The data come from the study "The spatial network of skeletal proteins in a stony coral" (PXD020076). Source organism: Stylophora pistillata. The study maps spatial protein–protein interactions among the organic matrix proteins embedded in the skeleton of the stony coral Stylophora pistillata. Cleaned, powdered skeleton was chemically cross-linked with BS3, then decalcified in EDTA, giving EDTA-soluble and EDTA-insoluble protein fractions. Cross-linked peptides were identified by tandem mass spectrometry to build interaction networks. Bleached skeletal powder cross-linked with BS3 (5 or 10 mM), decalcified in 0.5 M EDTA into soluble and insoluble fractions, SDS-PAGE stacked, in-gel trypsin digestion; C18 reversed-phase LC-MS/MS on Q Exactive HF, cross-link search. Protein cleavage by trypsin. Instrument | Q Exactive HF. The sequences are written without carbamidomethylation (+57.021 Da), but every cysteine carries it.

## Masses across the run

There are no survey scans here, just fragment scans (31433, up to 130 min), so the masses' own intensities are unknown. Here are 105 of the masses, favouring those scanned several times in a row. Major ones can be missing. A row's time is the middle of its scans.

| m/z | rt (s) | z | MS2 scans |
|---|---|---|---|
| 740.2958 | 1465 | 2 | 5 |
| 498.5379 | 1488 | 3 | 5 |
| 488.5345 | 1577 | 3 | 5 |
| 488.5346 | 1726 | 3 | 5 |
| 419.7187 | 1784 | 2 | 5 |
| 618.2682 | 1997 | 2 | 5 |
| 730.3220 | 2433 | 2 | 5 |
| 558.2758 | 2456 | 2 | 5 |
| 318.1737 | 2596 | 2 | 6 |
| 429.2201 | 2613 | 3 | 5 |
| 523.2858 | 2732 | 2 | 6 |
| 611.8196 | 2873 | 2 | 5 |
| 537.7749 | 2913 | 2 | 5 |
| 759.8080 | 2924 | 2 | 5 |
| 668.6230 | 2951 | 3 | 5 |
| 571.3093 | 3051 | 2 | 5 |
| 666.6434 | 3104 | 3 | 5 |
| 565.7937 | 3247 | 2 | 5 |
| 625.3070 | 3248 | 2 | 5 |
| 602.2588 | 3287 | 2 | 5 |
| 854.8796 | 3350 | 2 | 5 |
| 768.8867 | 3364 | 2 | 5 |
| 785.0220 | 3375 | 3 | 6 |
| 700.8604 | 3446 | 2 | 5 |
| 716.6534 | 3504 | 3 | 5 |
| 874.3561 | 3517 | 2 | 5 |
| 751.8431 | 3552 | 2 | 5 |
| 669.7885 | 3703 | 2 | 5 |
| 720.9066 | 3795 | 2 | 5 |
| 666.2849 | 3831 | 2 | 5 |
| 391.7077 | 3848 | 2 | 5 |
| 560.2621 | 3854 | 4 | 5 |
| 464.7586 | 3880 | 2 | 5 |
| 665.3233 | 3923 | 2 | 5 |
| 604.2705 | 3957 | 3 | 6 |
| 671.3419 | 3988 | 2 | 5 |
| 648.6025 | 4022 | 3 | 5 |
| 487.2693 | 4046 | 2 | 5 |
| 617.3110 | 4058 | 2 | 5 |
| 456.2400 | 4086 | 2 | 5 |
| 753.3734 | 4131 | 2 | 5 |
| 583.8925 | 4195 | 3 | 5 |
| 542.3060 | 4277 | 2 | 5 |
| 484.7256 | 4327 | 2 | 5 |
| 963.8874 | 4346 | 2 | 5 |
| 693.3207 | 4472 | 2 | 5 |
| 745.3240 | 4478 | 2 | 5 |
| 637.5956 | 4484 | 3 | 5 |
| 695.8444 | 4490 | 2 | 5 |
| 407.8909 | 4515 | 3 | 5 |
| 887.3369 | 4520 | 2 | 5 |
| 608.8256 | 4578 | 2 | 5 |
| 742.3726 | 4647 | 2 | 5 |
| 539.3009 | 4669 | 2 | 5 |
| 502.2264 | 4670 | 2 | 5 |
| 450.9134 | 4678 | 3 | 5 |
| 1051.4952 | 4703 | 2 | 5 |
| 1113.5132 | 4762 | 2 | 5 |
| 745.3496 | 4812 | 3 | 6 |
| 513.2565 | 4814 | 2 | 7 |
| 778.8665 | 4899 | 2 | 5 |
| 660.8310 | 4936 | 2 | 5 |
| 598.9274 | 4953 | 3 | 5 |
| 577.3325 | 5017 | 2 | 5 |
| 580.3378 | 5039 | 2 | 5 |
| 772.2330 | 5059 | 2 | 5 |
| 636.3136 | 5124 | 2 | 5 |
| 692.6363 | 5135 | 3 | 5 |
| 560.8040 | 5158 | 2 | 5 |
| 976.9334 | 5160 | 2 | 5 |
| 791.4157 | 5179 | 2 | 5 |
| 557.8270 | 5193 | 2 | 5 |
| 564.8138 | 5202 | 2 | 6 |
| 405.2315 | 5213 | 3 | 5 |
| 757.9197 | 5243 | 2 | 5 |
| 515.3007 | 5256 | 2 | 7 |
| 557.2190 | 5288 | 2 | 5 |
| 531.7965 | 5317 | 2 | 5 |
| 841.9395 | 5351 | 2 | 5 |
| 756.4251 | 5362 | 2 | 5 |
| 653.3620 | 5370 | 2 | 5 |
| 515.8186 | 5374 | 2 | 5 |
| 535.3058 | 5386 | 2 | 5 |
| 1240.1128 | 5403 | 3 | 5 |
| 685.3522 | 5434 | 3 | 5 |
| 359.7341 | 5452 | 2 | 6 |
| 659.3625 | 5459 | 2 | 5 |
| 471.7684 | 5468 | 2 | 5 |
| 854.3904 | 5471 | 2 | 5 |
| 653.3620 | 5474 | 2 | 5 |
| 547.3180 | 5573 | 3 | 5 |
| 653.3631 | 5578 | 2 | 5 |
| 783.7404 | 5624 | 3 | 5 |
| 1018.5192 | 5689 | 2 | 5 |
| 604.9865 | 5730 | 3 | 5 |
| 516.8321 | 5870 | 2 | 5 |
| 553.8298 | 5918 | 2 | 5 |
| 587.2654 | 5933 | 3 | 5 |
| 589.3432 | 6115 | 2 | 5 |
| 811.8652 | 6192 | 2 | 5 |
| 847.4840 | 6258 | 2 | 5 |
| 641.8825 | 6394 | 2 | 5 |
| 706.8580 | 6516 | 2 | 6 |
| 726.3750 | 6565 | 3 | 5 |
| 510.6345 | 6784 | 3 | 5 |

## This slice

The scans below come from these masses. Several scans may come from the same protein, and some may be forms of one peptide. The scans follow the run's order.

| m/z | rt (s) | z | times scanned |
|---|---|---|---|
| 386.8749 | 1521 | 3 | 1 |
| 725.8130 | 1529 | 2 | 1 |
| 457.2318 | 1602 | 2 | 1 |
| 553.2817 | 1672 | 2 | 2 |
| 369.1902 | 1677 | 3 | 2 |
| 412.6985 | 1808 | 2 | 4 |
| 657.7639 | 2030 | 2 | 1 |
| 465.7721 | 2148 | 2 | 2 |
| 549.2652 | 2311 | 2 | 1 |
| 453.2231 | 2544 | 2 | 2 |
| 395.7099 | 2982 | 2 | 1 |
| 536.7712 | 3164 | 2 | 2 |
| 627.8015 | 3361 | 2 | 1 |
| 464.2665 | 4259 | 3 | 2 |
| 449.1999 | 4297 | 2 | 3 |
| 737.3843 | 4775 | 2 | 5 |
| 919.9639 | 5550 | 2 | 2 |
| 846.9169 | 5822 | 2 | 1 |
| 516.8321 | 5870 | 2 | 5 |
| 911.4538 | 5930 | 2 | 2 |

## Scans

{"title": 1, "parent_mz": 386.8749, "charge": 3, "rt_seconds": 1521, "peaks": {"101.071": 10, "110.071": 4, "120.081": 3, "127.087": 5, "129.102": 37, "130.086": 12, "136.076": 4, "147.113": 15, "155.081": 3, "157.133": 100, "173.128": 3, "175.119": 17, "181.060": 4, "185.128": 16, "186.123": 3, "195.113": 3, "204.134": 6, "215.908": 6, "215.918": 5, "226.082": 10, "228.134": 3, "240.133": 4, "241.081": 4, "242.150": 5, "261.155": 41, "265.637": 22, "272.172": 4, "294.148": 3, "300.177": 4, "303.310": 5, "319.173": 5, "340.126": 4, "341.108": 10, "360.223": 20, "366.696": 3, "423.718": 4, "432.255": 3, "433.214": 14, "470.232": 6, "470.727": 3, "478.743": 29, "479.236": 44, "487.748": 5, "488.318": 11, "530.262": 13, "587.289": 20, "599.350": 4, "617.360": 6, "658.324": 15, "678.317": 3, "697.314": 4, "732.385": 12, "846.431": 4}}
Putative peptide: AIQNDEKVGGK (99%)
Protein: Golgi apparatus protein 1 (GLG1, A0A2B4RWU0)
Identified fragments: {"147.113": "y1", "204.134": "y2", "261.155": "y3", "360.223": "y4", "488.318": "y5", "617.360": "y6", "732.385": "y7", "366.696": "y7++", "846.431": "y8", "423.718": "y8++", "487.748": "y9++", "185.128": "b2", "129.102": "y1-H2O", "130.086": "y1-NH3", "186.123": "y2-H2O", "599.350": "y6-H2O", "300.177": "y6-H2O++", "478.743": "y9-H2O++", "479.236": "y9-NH3++", "157.133": "a2", "242.150": "int. IQ", "101.071": "imm(Q)"}

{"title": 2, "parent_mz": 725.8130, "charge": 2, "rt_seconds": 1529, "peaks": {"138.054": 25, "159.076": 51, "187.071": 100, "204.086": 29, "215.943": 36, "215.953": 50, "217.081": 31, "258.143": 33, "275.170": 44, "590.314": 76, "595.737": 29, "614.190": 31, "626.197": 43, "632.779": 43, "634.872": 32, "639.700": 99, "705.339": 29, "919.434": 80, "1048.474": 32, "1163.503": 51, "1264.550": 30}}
Putative peptide: DATDEDVDGKEEK (99%)
Protein: Uncharacterized protein (AWC38_SpisGene18496, A0A2B4RLP9)
Identified fragments: {"590.314": "y5", "705.339": "y6", "919.434": "y8", "1048.474": "y9", "1163.503": "y10", "1264.550": "y11", "632.779": "y11++", "187.071": "b2", "258.143": "y2-H2O", "159.076": "a2", "217.081": "int. TD"}

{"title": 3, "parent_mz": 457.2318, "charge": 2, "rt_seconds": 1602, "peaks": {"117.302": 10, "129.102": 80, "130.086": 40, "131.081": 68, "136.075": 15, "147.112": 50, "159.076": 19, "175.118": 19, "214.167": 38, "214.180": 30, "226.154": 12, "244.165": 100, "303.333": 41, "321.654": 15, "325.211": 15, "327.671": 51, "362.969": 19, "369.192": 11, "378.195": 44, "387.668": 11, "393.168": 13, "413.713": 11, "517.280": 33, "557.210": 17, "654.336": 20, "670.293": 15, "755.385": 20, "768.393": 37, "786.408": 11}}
Putative peptide: SATHCLPK (99%)
Protein: Putative G-protein coupled receptor 112 (GPR112, A0A2B4RNY0)
Identified fragments: {"147.112": "y1", "244.165": "y2", "517.280": "y4", "654.336": "y5", "327.671": "y5++", "755.385": "y6", "378.195": "y6++", "413.713": "y7++", "159.076": "b2", "557.210": "b5", "670.293": "b6", "129.102": "y1-H2O", "130.086": "y1-NH3", "226.154": "y2-H2O", "369.192": "y6-H2O++", "131.081": "a2"}

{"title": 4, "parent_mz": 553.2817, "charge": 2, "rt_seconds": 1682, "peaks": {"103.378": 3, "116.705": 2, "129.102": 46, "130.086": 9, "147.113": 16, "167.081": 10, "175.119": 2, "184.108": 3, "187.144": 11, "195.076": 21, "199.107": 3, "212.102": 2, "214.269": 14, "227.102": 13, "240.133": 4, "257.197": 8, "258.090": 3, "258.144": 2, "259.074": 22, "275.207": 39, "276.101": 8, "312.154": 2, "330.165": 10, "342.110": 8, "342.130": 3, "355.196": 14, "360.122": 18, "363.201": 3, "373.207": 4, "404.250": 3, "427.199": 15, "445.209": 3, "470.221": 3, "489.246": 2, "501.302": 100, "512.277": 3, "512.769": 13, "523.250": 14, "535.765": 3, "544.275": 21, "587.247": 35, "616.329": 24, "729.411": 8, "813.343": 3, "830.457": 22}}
Putative peptide: QM(ox)TIDPEKK (99%)
Protein: Mammalian ependymin-related protein 1 (EPDR1, A0A2B4S3F7)
Identified fragments: {"147.113": "y1", "275.207": "y2", "404.250": "y3", "501.302": "y4", "616.329": "y5", "729.411": "y6", "830.457": "y7", "489.246": "y8++", "276.101": "b2", "129.102": "y1-H2O", "130.086": "y1-NH3", "257.197": "y2-H2O", "212.102": "b2-CH4SO", "258.090": "b2-H2O", "259.074": "b2-NH3", "360.122": "b3-NH3", "587.247": "b5-H2O", "813.343": "b7-H2O", "544.275": "prec-H2O++", "199.107": "int. PE-CO", "227.102": "int. PE", "240.133": "int. EK-H2O", "258.144": "int. EK", "312.154": "int. TID-H2O", "330.165": "int. TID", "342.130": "int. DPE", "355.196": "int. PEK", "470.221": "int. DPEK"}

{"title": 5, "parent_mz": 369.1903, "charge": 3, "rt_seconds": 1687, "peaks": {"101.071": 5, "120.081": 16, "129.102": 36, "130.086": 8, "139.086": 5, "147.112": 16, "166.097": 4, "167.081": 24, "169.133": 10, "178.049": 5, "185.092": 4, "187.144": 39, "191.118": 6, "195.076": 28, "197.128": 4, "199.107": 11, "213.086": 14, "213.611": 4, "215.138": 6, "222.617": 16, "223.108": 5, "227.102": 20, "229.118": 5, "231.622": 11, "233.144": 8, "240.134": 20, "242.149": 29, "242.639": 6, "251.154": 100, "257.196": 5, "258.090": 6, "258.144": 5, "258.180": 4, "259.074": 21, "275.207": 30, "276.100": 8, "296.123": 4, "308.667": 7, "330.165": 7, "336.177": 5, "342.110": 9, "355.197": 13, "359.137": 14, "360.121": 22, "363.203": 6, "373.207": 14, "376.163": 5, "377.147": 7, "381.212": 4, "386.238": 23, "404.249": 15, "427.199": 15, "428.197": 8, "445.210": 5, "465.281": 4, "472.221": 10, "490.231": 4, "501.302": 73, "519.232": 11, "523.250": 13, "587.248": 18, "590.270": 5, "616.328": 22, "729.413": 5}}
The same neutral mass as scan 4, in a different charge state and at about the same time. The peaks in common include scan 4's b2, y1, y2, y3, y4, y5 and y6.
Putative peptide: QM(ox)TIDPEKK (99%)
Protein: Mammalian ependymin-related protein 1 (EPDR1, A0A2B4S3F7)
Identified fragments: {"147.112": "y1", "275.207": "y2", "404.249": "y3", "501.302": "y4", "251.154": "y4++", "616.328": "y5", "308.667": "y5++", "729.413": "y6", "276.100": "b2", "377.147": "b3", "490.231": "b4", "129.102": "y1-H2O", "130.086": "y1-NH3", "257.196": "y2-H2O", "258.180": "y2-NH3", "386.238": "y3-H2O", "242.149": "y4-H2O++", "242.639": "y4-NH3++", "258.090": "b2-H2O", "259.074": "b2-NH3", "359.137": "b3-H2O", "360.121": "b3-NH3", "472.221": "b4-H2O", "587.248": "b5-H2O", "101.071": "a1", "185.092": "int. DP-CO", "187.144": "int. TI-CO", "197.128": "int. TI-H2O", "199.107": "int. PE-CO", "213.086": "int. DP", "215.138": "int. TI", "227.102": "int. PE", "229.118": "int. ID", "240.134": "int. EK-H2O", "258.144": "int. EK", "330.165": "int. TID", "355.197": "int. PEK"}

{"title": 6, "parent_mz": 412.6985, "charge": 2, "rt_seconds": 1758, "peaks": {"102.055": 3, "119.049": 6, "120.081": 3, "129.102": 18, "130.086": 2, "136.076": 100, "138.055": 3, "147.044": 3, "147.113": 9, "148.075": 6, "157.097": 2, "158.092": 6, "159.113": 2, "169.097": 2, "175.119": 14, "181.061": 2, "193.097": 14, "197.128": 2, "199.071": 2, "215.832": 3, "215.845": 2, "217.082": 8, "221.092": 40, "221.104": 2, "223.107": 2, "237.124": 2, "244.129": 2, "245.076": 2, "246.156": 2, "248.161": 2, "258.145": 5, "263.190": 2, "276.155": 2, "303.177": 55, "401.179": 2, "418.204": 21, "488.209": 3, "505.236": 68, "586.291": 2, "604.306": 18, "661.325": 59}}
Putative peptide: YGVSDGAR (99%)
Protein: Uncharacterized protein (AWC38_SpisGene19252, A0A2B4RH34)
Identified fragments: {"175.119": "y1", "246.156": "y2", "303.177": "y3", "418.204": "y4", "505.236": "y5", "604.306": "y6", "661.325": "y7", "221.092": "b2", "158.092": "y1-NH3", "401.179": "y4-NH3", "488.209": "y5-NH3", "586.291": "y6-H2O", "193.097": "a2", "129.102": "int. GV-CO", "157.097": "int. GV", "244.129": "int. GVS", "136.076": "imm(Y)"}

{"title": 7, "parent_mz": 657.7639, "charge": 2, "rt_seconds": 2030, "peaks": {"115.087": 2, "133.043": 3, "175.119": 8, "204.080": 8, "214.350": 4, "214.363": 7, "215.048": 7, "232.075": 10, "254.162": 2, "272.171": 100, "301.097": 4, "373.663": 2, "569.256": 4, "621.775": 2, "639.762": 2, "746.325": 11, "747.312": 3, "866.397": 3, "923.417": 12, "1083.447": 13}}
Putative peptide: ACCGSTQYDPR (99%)
Protein: Usherin (Ush2A, A0A2B4S7M7)
Identified fragments: {"175.119": "y1", "272.171": "y2", "866.397": "y7", "923.417": "y8", "1083.447": "y9", "232.075": "b2", "254.162": "y2-H2O", "204.080": "a2", "133.043": "imm(C(cam))"}

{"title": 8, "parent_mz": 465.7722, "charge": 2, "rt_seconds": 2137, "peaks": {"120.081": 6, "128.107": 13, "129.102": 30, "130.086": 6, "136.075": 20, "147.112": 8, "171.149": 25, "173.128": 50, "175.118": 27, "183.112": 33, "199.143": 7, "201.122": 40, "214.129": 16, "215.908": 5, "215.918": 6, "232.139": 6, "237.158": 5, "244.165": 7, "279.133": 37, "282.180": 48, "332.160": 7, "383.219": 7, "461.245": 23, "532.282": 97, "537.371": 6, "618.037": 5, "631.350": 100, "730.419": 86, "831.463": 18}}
Putative peptide: VTVVATQGR (99%)
Protein: Neuropilin-2 (Nrp2, A0A2B4SX43)
Identified fragments: {"175.118": "y1", "232.139": "y2", "461.245": "y4", "532.282": "y5", "631.350": "y6", "730.419": "y7", "831.463": "y8", "201.122": "b2", "214.129": "y2-H2O", "183.112": "b2-H2O", "282.180": "b3-H2O", "173.128": "a2", "171.149": "int. VV-CO", "199.143": "int. VV"}

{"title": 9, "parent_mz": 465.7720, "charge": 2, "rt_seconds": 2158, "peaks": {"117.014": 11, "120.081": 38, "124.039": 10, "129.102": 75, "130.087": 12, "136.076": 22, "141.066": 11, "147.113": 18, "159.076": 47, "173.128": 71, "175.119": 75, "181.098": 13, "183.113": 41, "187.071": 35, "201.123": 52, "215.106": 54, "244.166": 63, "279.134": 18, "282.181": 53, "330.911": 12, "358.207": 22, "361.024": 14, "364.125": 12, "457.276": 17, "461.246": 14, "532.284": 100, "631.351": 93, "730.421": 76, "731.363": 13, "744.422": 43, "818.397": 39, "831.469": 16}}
Same precursor as scan 8 and at about the same time. The peaks in common include scan 8's b2, y1, y4, y5, y6, y7 and y8.
Putative peptide: VTVVATQGR (99%)
Protein: Neuropilin-2 (Nrp2, A0A2B4SX43)
Identified fragments: {"175.119": "y1", "461.246": "y4", "532.284": "y5", "631.351": "y6", "730.421": "y7", "831.469": "y8", "201.123": "b2", "183.113": "b2-H2O", "282.181": "b3-H2O", "173.128": "a2"}

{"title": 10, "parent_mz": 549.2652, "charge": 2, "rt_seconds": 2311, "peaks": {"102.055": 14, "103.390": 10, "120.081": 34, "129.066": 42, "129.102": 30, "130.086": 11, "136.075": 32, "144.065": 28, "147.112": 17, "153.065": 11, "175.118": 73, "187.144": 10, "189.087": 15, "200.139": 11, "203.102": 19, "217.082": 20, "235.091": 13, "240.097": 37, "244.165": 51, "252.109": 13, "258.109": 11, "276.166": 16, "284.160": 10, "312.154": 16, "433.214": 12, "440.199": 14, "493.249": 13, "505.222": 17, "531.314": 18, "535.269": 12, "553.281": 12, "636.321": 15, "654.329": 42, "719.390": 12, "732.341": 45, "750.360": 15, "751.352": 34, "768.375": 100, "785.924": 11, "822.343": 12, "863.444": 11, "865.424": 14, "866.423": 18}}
Putative peptide: unknown

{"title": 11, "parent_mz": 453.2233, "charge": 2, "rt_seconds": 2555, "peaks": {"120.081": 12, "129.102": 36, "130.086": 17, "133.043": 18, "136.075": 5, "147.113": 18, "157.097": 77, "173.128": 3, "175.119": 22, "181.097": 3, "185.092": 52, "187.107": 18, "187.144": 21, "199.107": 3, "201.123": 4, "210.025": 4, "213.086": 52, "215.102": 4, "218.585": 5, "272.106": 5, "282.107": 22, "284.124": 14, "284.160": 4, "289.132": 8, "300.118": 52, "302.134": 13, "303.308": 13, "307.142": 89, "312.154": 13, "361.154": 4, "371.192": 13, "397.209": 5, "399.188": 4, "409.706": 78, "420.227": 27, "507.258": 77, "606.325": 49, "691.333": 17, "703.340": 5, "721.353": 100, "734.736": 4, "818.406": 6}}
Putative peptide: SPDVSLCK (99%)
Protein: Putative G-protein coupled receptor 112 (GPR112, A0A2B4RNY0)
Identified fragments: {"147.113": "y1", "307.142": "y2", "420.227": "y3", "507.258": "y4", "606.325": "y5", "721.353": "y6", "818.406": "y7", "409.706": "y7++", "185.092": "b2", "300.118": "b3", "399.188": "b4", "129.102": "y1-H2O", "130.086": "y1-NH3", "289.132": "y2-H2O", "703.340": "y6-H2O", "282.107": "b3-H2O", "157.097": "a2", "371.192": "a4", "173.128": "int. SL-CO", "187.107": "int. VS", "201.123": "int. SL", "213.086": "int. PD", "215.102": "int. DV", "284.124": "int. DVS-H2O", "302.134": "int. DVS", "312.154": "int. PDV", "361.154": "int. SLC", "133.043": "imm(C(cam))"}

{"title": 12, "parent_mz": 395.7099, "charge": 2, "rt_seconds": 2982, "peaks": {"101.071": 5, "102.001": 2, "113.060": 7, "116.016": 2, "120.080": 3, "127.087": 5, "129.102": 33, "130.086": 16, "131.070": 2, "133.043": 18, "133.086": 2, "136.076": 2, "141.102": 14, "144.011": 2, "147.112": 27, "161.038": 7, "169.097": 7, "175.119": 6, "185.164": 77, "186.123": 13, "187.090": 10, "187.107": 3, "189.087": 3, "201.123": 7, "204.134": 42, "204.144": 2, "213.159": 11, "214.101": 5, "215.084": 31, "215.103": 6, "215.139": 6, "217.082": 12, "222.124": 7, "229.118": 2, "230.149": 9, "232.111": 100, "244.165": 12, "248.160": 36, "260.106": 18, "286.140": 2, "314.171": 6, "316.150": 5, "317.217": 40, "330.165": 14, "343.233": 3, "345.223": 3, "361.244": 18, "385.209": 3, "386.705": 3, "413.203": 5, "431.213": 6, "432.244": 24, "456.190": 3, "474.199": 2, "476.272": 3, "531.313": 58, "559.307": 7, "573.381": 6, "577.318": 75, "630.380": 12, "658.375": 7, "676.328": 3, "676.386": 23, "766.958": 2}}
Putative peptide: CVVDLGK (99%)
Protein: Golgi apparatus protein 1 (GLG1, A0A2B4RWU0)
Identified fragments: {"147.112": "y1", "204.134": "y2", "317.217": "y3", "432.244": "y4", "531.313": "y5", "630.380": "y6", "260.106": "b2", "474.199": "b4", "129.102": "y1-H2O", "130.086": "y1-NH3", "186.123": "y2-H2O", "187.107": "y2-NH3", "456.190": "b4-H2O", "133.043": "a1", "232.111": "a2", "386.705": "prec-H2O++", "201.123": "int. DL-CO", "215.103": "int. VD", "229.118": "int. DL", "286.140": "int. DLG", "314.171": "int. VVD", "385.209": "int. VDLG"}

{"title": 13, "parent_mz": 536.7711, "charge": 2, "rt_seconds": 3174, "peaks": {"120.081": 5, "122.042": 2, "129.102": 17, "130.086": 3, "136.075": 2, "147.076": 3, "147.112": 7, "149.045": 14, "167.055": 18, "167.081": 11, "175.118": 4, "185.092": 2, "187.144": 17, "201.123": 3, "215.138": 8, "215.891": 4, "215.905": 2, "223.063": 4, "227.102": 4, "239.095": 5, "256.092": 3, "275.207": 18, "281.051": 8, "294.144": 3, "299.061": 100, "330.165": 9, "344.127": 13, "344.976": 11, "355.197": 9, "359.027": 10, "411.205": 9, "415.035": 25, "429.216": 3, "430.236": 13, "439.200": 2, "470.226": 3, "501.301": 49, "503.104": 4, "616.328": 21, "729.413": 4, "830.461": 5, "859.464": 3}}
Relative to scan 4, this peptide measures about 33.02 Da lighter. The peaks in common include scan 4's y1, y2, y4, y5, y6 and y7.
Putative peptide: (pyro)-QMTIDPEKK (99%)
Protein: Mammalian ependymin-related protein 1 (EPDR1, A0A2B4S3F7)
Identified fragments: {"147.112": "y1", "275.207": "y2", "501.301": "y4", "616.328": "y5", "729.413": "y6", "830.461": "y7", "344.127": "b3", "129.102": "y1-H2O", "130.086": "y1-NH3", "439.200": "b4-H2O", "330.165": "int. TID", "355.197": "int. PEK", "470.226": "int. DPEK"}

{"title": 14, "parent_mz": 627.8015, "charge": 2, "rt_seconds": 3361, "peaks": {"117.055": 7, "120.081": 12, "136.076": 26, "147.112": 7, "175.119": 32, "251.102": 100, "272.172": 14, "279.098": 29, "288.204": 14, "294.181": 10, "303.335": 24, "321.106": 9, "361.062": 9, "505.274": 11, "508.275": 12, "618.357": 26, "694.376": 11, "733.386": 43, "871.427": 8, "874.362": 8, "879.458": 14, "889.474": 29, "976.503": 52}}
Putative peptide: DYSGVDLQTTR (99%)
Protein: Peptidyl-glycine alpha-amidating monooxygenase A (pam-a, A0A2B4T0K1)
Identified fragments: {"175.119": "y1", "505.274": "y4", "618.357": "y5", "733.386": "y6", "889.474": "y8", "976.503": "y9", "279.098": "b2", "251.102": "a2", "136.076": "imm(Y)"}

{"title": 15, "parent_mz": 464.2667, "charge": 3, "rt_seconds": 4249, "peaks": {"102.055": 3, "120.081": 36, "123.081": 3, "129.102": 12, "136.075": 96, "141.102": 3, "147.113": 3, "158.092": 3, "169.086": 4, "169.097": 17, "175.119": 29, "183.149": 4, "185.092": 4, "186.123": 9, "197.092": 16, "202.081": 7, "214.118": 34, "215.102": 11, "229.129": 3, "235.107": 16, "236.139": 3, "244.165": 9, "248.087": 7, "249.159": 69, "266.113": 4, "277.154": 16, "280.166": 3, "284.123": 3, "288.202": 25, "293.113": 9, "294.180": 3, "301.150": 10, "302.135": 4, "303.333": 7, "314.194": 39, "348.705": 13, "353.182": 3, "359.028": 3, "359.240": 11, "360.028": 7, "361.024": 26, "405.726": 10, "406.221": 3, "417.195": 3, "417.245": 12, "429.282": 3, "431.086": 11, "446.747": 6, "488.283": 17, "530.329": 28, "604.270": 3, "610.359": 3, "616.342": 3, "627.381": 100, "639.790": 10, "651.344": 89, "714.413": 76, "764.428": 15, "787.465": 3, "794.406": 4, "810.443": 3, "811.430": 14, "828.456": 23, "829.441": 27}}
Putative peptide: no reliable match

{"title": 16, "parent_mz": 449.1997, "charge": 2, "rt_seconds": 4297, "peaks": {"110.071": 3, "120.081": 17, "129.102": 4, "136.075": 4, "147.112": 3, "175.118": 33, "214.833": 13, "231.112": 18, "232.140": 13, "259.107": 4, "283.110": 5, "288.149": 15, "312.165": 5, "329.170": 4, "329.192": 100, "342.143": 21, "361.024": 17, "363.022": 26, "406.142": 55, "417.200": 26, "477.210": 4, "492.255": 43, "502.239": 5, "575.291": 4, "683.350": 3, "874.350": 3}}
Putative peptide: (pyro)-QFM(ox)YPGR (99%)
Protein: Uncharacterized protein (AWC38_SpisGene19252, A0A2B4RH34)
Identified fragments: {"175.118": "y1", "232.140": "y2", "329.192": "y3", "492.255": "y4", "259.107": "b2", "406.142": "b3", "312.165": "y3-NH3", "575.291": "y5-CH4SO", "342.143": "b3-CH4SO", "231.112": "a2", "417.200": "prec-CH4SO++", "120.081": "imm(F)", "136.075": "imm(Y)"}

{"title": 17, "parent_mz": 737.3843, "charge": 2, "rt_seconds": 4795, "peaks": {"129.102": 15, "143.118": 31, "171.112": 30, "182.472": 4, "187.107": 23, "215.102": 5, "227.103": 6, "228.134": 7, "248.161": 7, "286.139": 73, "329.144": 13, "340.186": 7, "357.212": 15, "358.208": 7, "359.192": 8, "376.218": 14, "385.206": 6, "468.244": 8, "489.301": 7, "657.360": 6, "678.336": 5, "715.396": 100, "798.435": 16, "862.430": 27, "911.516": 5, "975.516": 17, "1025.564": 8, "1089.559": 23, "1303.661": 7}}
Putative peptide: AVDVNLM(ox)PEIQTK (99%)
Protein: Golgi apparatus protein 1 (GLG1, A0A2B4RWU0)
Identified fragments: {"248.161": "y2", "376.218": "y3", "489.301": "y4", "715.396": "y6", "862.430": "y7", "975.516": "y8", "1089.559": "y9", "1303.661": "y11", "171.112": "b2", "286.139": "b3", "385.206": "b4", "129.102": "y1-H2O", "358.208": "y3-H2O", "359.192": "y3-NH3", "798.435": "y7-CH4SO", "911.516": "y8-CH4SO", "1025.564": "y9-CH4SO", "143.118": "a2", "357.212": "a4", "187.107": "int. VD-CO", "215.102": "int. VD", "227.103": "int. PE", "228.134": "int. NL", "329.144": "int. DVN", "340.186": "int. PEI", "468.244": "int. PEIQ"}

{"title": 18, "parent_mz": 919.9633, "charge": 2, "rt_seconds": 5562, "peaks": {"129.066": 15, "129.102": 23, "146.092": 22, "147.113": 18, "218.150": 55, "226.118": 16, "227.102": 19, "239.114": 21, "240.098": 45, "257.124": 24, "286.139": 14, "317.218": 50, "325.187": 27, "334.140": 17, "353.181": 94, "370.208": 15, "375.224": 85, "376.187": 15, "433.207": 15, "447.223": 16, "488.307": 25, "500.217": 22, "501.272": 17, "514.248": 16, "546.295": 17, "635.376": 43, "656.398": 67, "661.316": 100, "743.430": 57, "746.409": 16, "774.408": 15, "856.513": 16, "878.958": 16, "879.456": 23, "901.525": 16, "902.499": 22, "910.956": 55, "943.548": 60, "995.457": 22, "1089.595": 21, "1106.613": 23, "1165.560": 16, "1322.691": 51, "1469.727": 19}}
Putative peptide: QQLM(ox)TDYSLSPEIVAK (99%)
Protein: Golgi apparatus protein 1 (GLG1, A0A2B4RWU0)
Identified fragments: {"147.113": "y1", "218.150": "y2", "317.218": "y3", "656.398": "y6", "743.430": "y7", "856.513": "y8", "943.548": "y9", "1106.613": "y10", "1322.691": "y12", "1469.727": "y13", "257.124": "b2", "370.208": "b3", "129.102": "y1-H2O", "239.114": "b2-H2O", "240.098": "b2-NH3", "353.181": "b3-NH3", "500.217": "b4-NH3", "910.956": "prec-H2O++", "227.102": "int. PE"}

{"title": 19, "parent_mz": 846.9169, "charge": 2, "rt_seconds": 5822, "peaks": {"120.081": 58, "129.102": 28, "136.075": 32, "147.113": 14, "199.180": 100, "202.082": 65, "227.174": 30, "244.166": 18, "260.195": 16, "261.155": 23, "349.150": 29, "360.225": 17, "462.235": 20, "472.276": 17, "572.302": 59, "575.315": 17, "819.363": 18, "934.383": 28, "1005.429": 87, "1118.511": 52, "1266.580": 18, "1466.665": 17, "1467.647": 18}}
Putative peptide: LISNFLADCSPDVNK (99%)
Protein: Golgi apparatus protein 1 (GLG1, A0A2B4RWU0)
Identified fragments: {"147.113": "y1", "261.155": "y2", "360.225": "y3", "572.302": "y5", "819.363": "y7", "934.383": "y8", "1005.429": "y9", "1118.511": "y10", "1466.665": "y13", "227.174": "b2", "575.315": "b5", "129.102": "y1-H2O", "199.180": "a2", "202.082": "int. SN", "349.150": "int. SNF", "462.235": "int. ISNF", "120.081": "imm(F)"}

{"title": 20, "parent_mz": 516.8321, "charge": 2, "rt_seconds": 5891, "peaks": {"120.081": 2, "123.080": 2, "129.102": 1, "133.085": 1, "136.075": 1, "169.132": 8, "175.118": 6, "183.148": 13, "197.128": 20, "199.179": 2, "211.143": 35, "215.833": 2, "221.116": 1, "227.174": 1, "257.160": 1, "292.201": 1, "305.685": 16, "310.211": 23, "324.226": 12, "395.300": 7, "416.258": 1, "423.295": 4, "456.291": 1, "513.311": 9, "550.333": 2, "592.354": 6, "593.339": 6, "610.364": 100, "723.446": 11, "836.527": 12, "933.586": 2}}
Putative peptide: VPLIPPGALR (99%)
Protein: Uncharacterized protein (AWC38_SpisGene19252, A0A2B4RH34)
Identified fragments: {"175.118": "y1", "416.258": "y4", "513.311": "y5", "257.160": "y5++", "610.364": "y6", "305.685": "y6++", "723.446": "y7", "836.527": "y8", "933.586": "y9", "197.128": "b2", "310.211": "b3", "423.295": "b4", "593.339": "y6-NH3", "292.201": "b3-H2O", "169.132": "a2", "395.300": "a4", "183.148": "int. PL-CO", "199.179": "int. LI-CO", "211.143": "int. PL", "227.174": "int. LI", "324.226": "int. PLI"}

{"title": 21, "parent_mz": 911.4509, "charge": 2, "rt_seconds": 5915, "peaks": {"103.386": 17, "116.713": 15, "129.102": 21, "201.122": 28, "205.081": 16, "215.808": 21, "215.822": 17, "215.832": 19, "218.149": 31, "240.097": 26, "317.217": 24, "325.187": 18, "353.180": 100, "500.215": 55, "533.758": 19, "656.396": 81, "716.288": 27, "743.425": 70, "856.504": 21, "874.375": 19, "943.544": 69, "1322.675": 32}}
Compared with scan 18, the neutral mass is about 17.02 Da lighter. Shared peaks include scan 18's y2, y3, y6, y7, y8, y9 and y12. Moved by the same mass: that scan's b2 to 240.097, b3 to 353.180.
Putative peptide: (pyro)-QQLM(ox)TDYSLSPEIVAK (99%)
Protein: Golgi apparatus protein 1 (GLG1, A0A2B4RWU0)
Identified fragments: {"218.149": "y2", "317.217": "y3", "656.396": "y6", "743.425": "y7", "856.504": "y8", "943.544": "y9", "1322.675": "y12", "240.097": "b2", "353.180": "b3", "500.215": "b4", "716.288": "b6", "129.102": "y1-H2O", "201.122": "y2-NH3", "325.187": "a3"}

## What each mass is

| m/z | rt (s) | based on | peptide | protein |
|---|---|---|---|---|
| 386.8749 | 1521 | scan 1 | AIQNDEKVGGK | GLG1 |
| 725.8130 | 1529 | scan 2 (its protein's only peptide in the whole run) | DATDEDVDGKEEK | Uncharacterized protein (A0A2B4RLP9) (rests on one peptide) |
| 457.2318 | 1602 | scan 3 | SATHCLPK | GPR112 |
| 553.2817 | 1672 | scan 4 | QM(ox)TIDPEKK | EPDR1 |
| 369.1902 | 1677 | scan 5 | QM(ox)TIDPEKK | EPDR1 |
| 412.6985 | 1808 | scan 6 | YGVSDGAR | Uncharacterized protein (A0A2B4RH34) |
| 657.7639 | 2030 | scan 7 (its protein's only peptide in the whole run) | ACCGSTQYDPR | Ush2A (rests on one peptide) |
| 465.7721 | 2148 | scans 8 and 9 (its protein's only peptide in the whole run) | VTVVATQGR | Nrp2 (rests on one peptide) |
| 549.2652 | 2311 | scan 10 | no label | - |
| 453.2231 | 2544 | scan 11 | SPDVSLCK | GPR112 |
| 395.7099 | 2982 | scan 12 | CVVDLGK | GLG1 |
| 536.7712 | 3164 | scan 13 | (pyro)-QMTIDPEKK | EPDR1 |
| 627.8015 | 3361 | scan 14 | DYSGVDLQTTR | pam-a |
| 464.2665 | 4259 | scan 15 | no label | - |
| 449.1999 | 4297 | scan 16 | (pyro)-QFM(ox)YPGR | Uncharacterized protein (A0A2B4RH34) |
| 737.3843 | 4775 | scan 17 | AVDVNLM(ox)PEIQTK | GLG1 |
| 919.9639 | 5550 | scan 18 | QQLM(ox)TDYSLSPEIVAK | GLG1 |
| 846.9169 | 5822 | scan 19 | LISNFLADCSPDVNK | GLG1 |
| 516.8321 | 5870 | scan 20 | VPLIPPGALR | Uncharacterized protein (A0A2B4RH34) |
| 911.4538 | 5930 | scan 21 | (pyro)-QQLM(ox)TDYSLSPEIVAK | GLG1 |

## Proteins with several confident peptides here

- Scans 1, 12, 17, 18, 19 and 21: 5 peptides of Golgi apparatus protein 1 (GLG1, A0A2B4RWU0). These scans cover residues 206-220, 550-560, 570-585 and 772-791 of its 1309 residues.
- Scans 3 and 11: 2 peptides of Putative G-protein coupled receptor 112 (GPR112, A0A2B4RNY0). These scans cover residues 531-538 and 590-597 of its 1806 residues.
- Scans 6, 16 and 20: 3 peptides of Uncharacterized protein (AWC38_SpisGene19252, A0A2B4RH34). These scans cover residues 65-74, 101-108 and 152-158 of its 222 residues.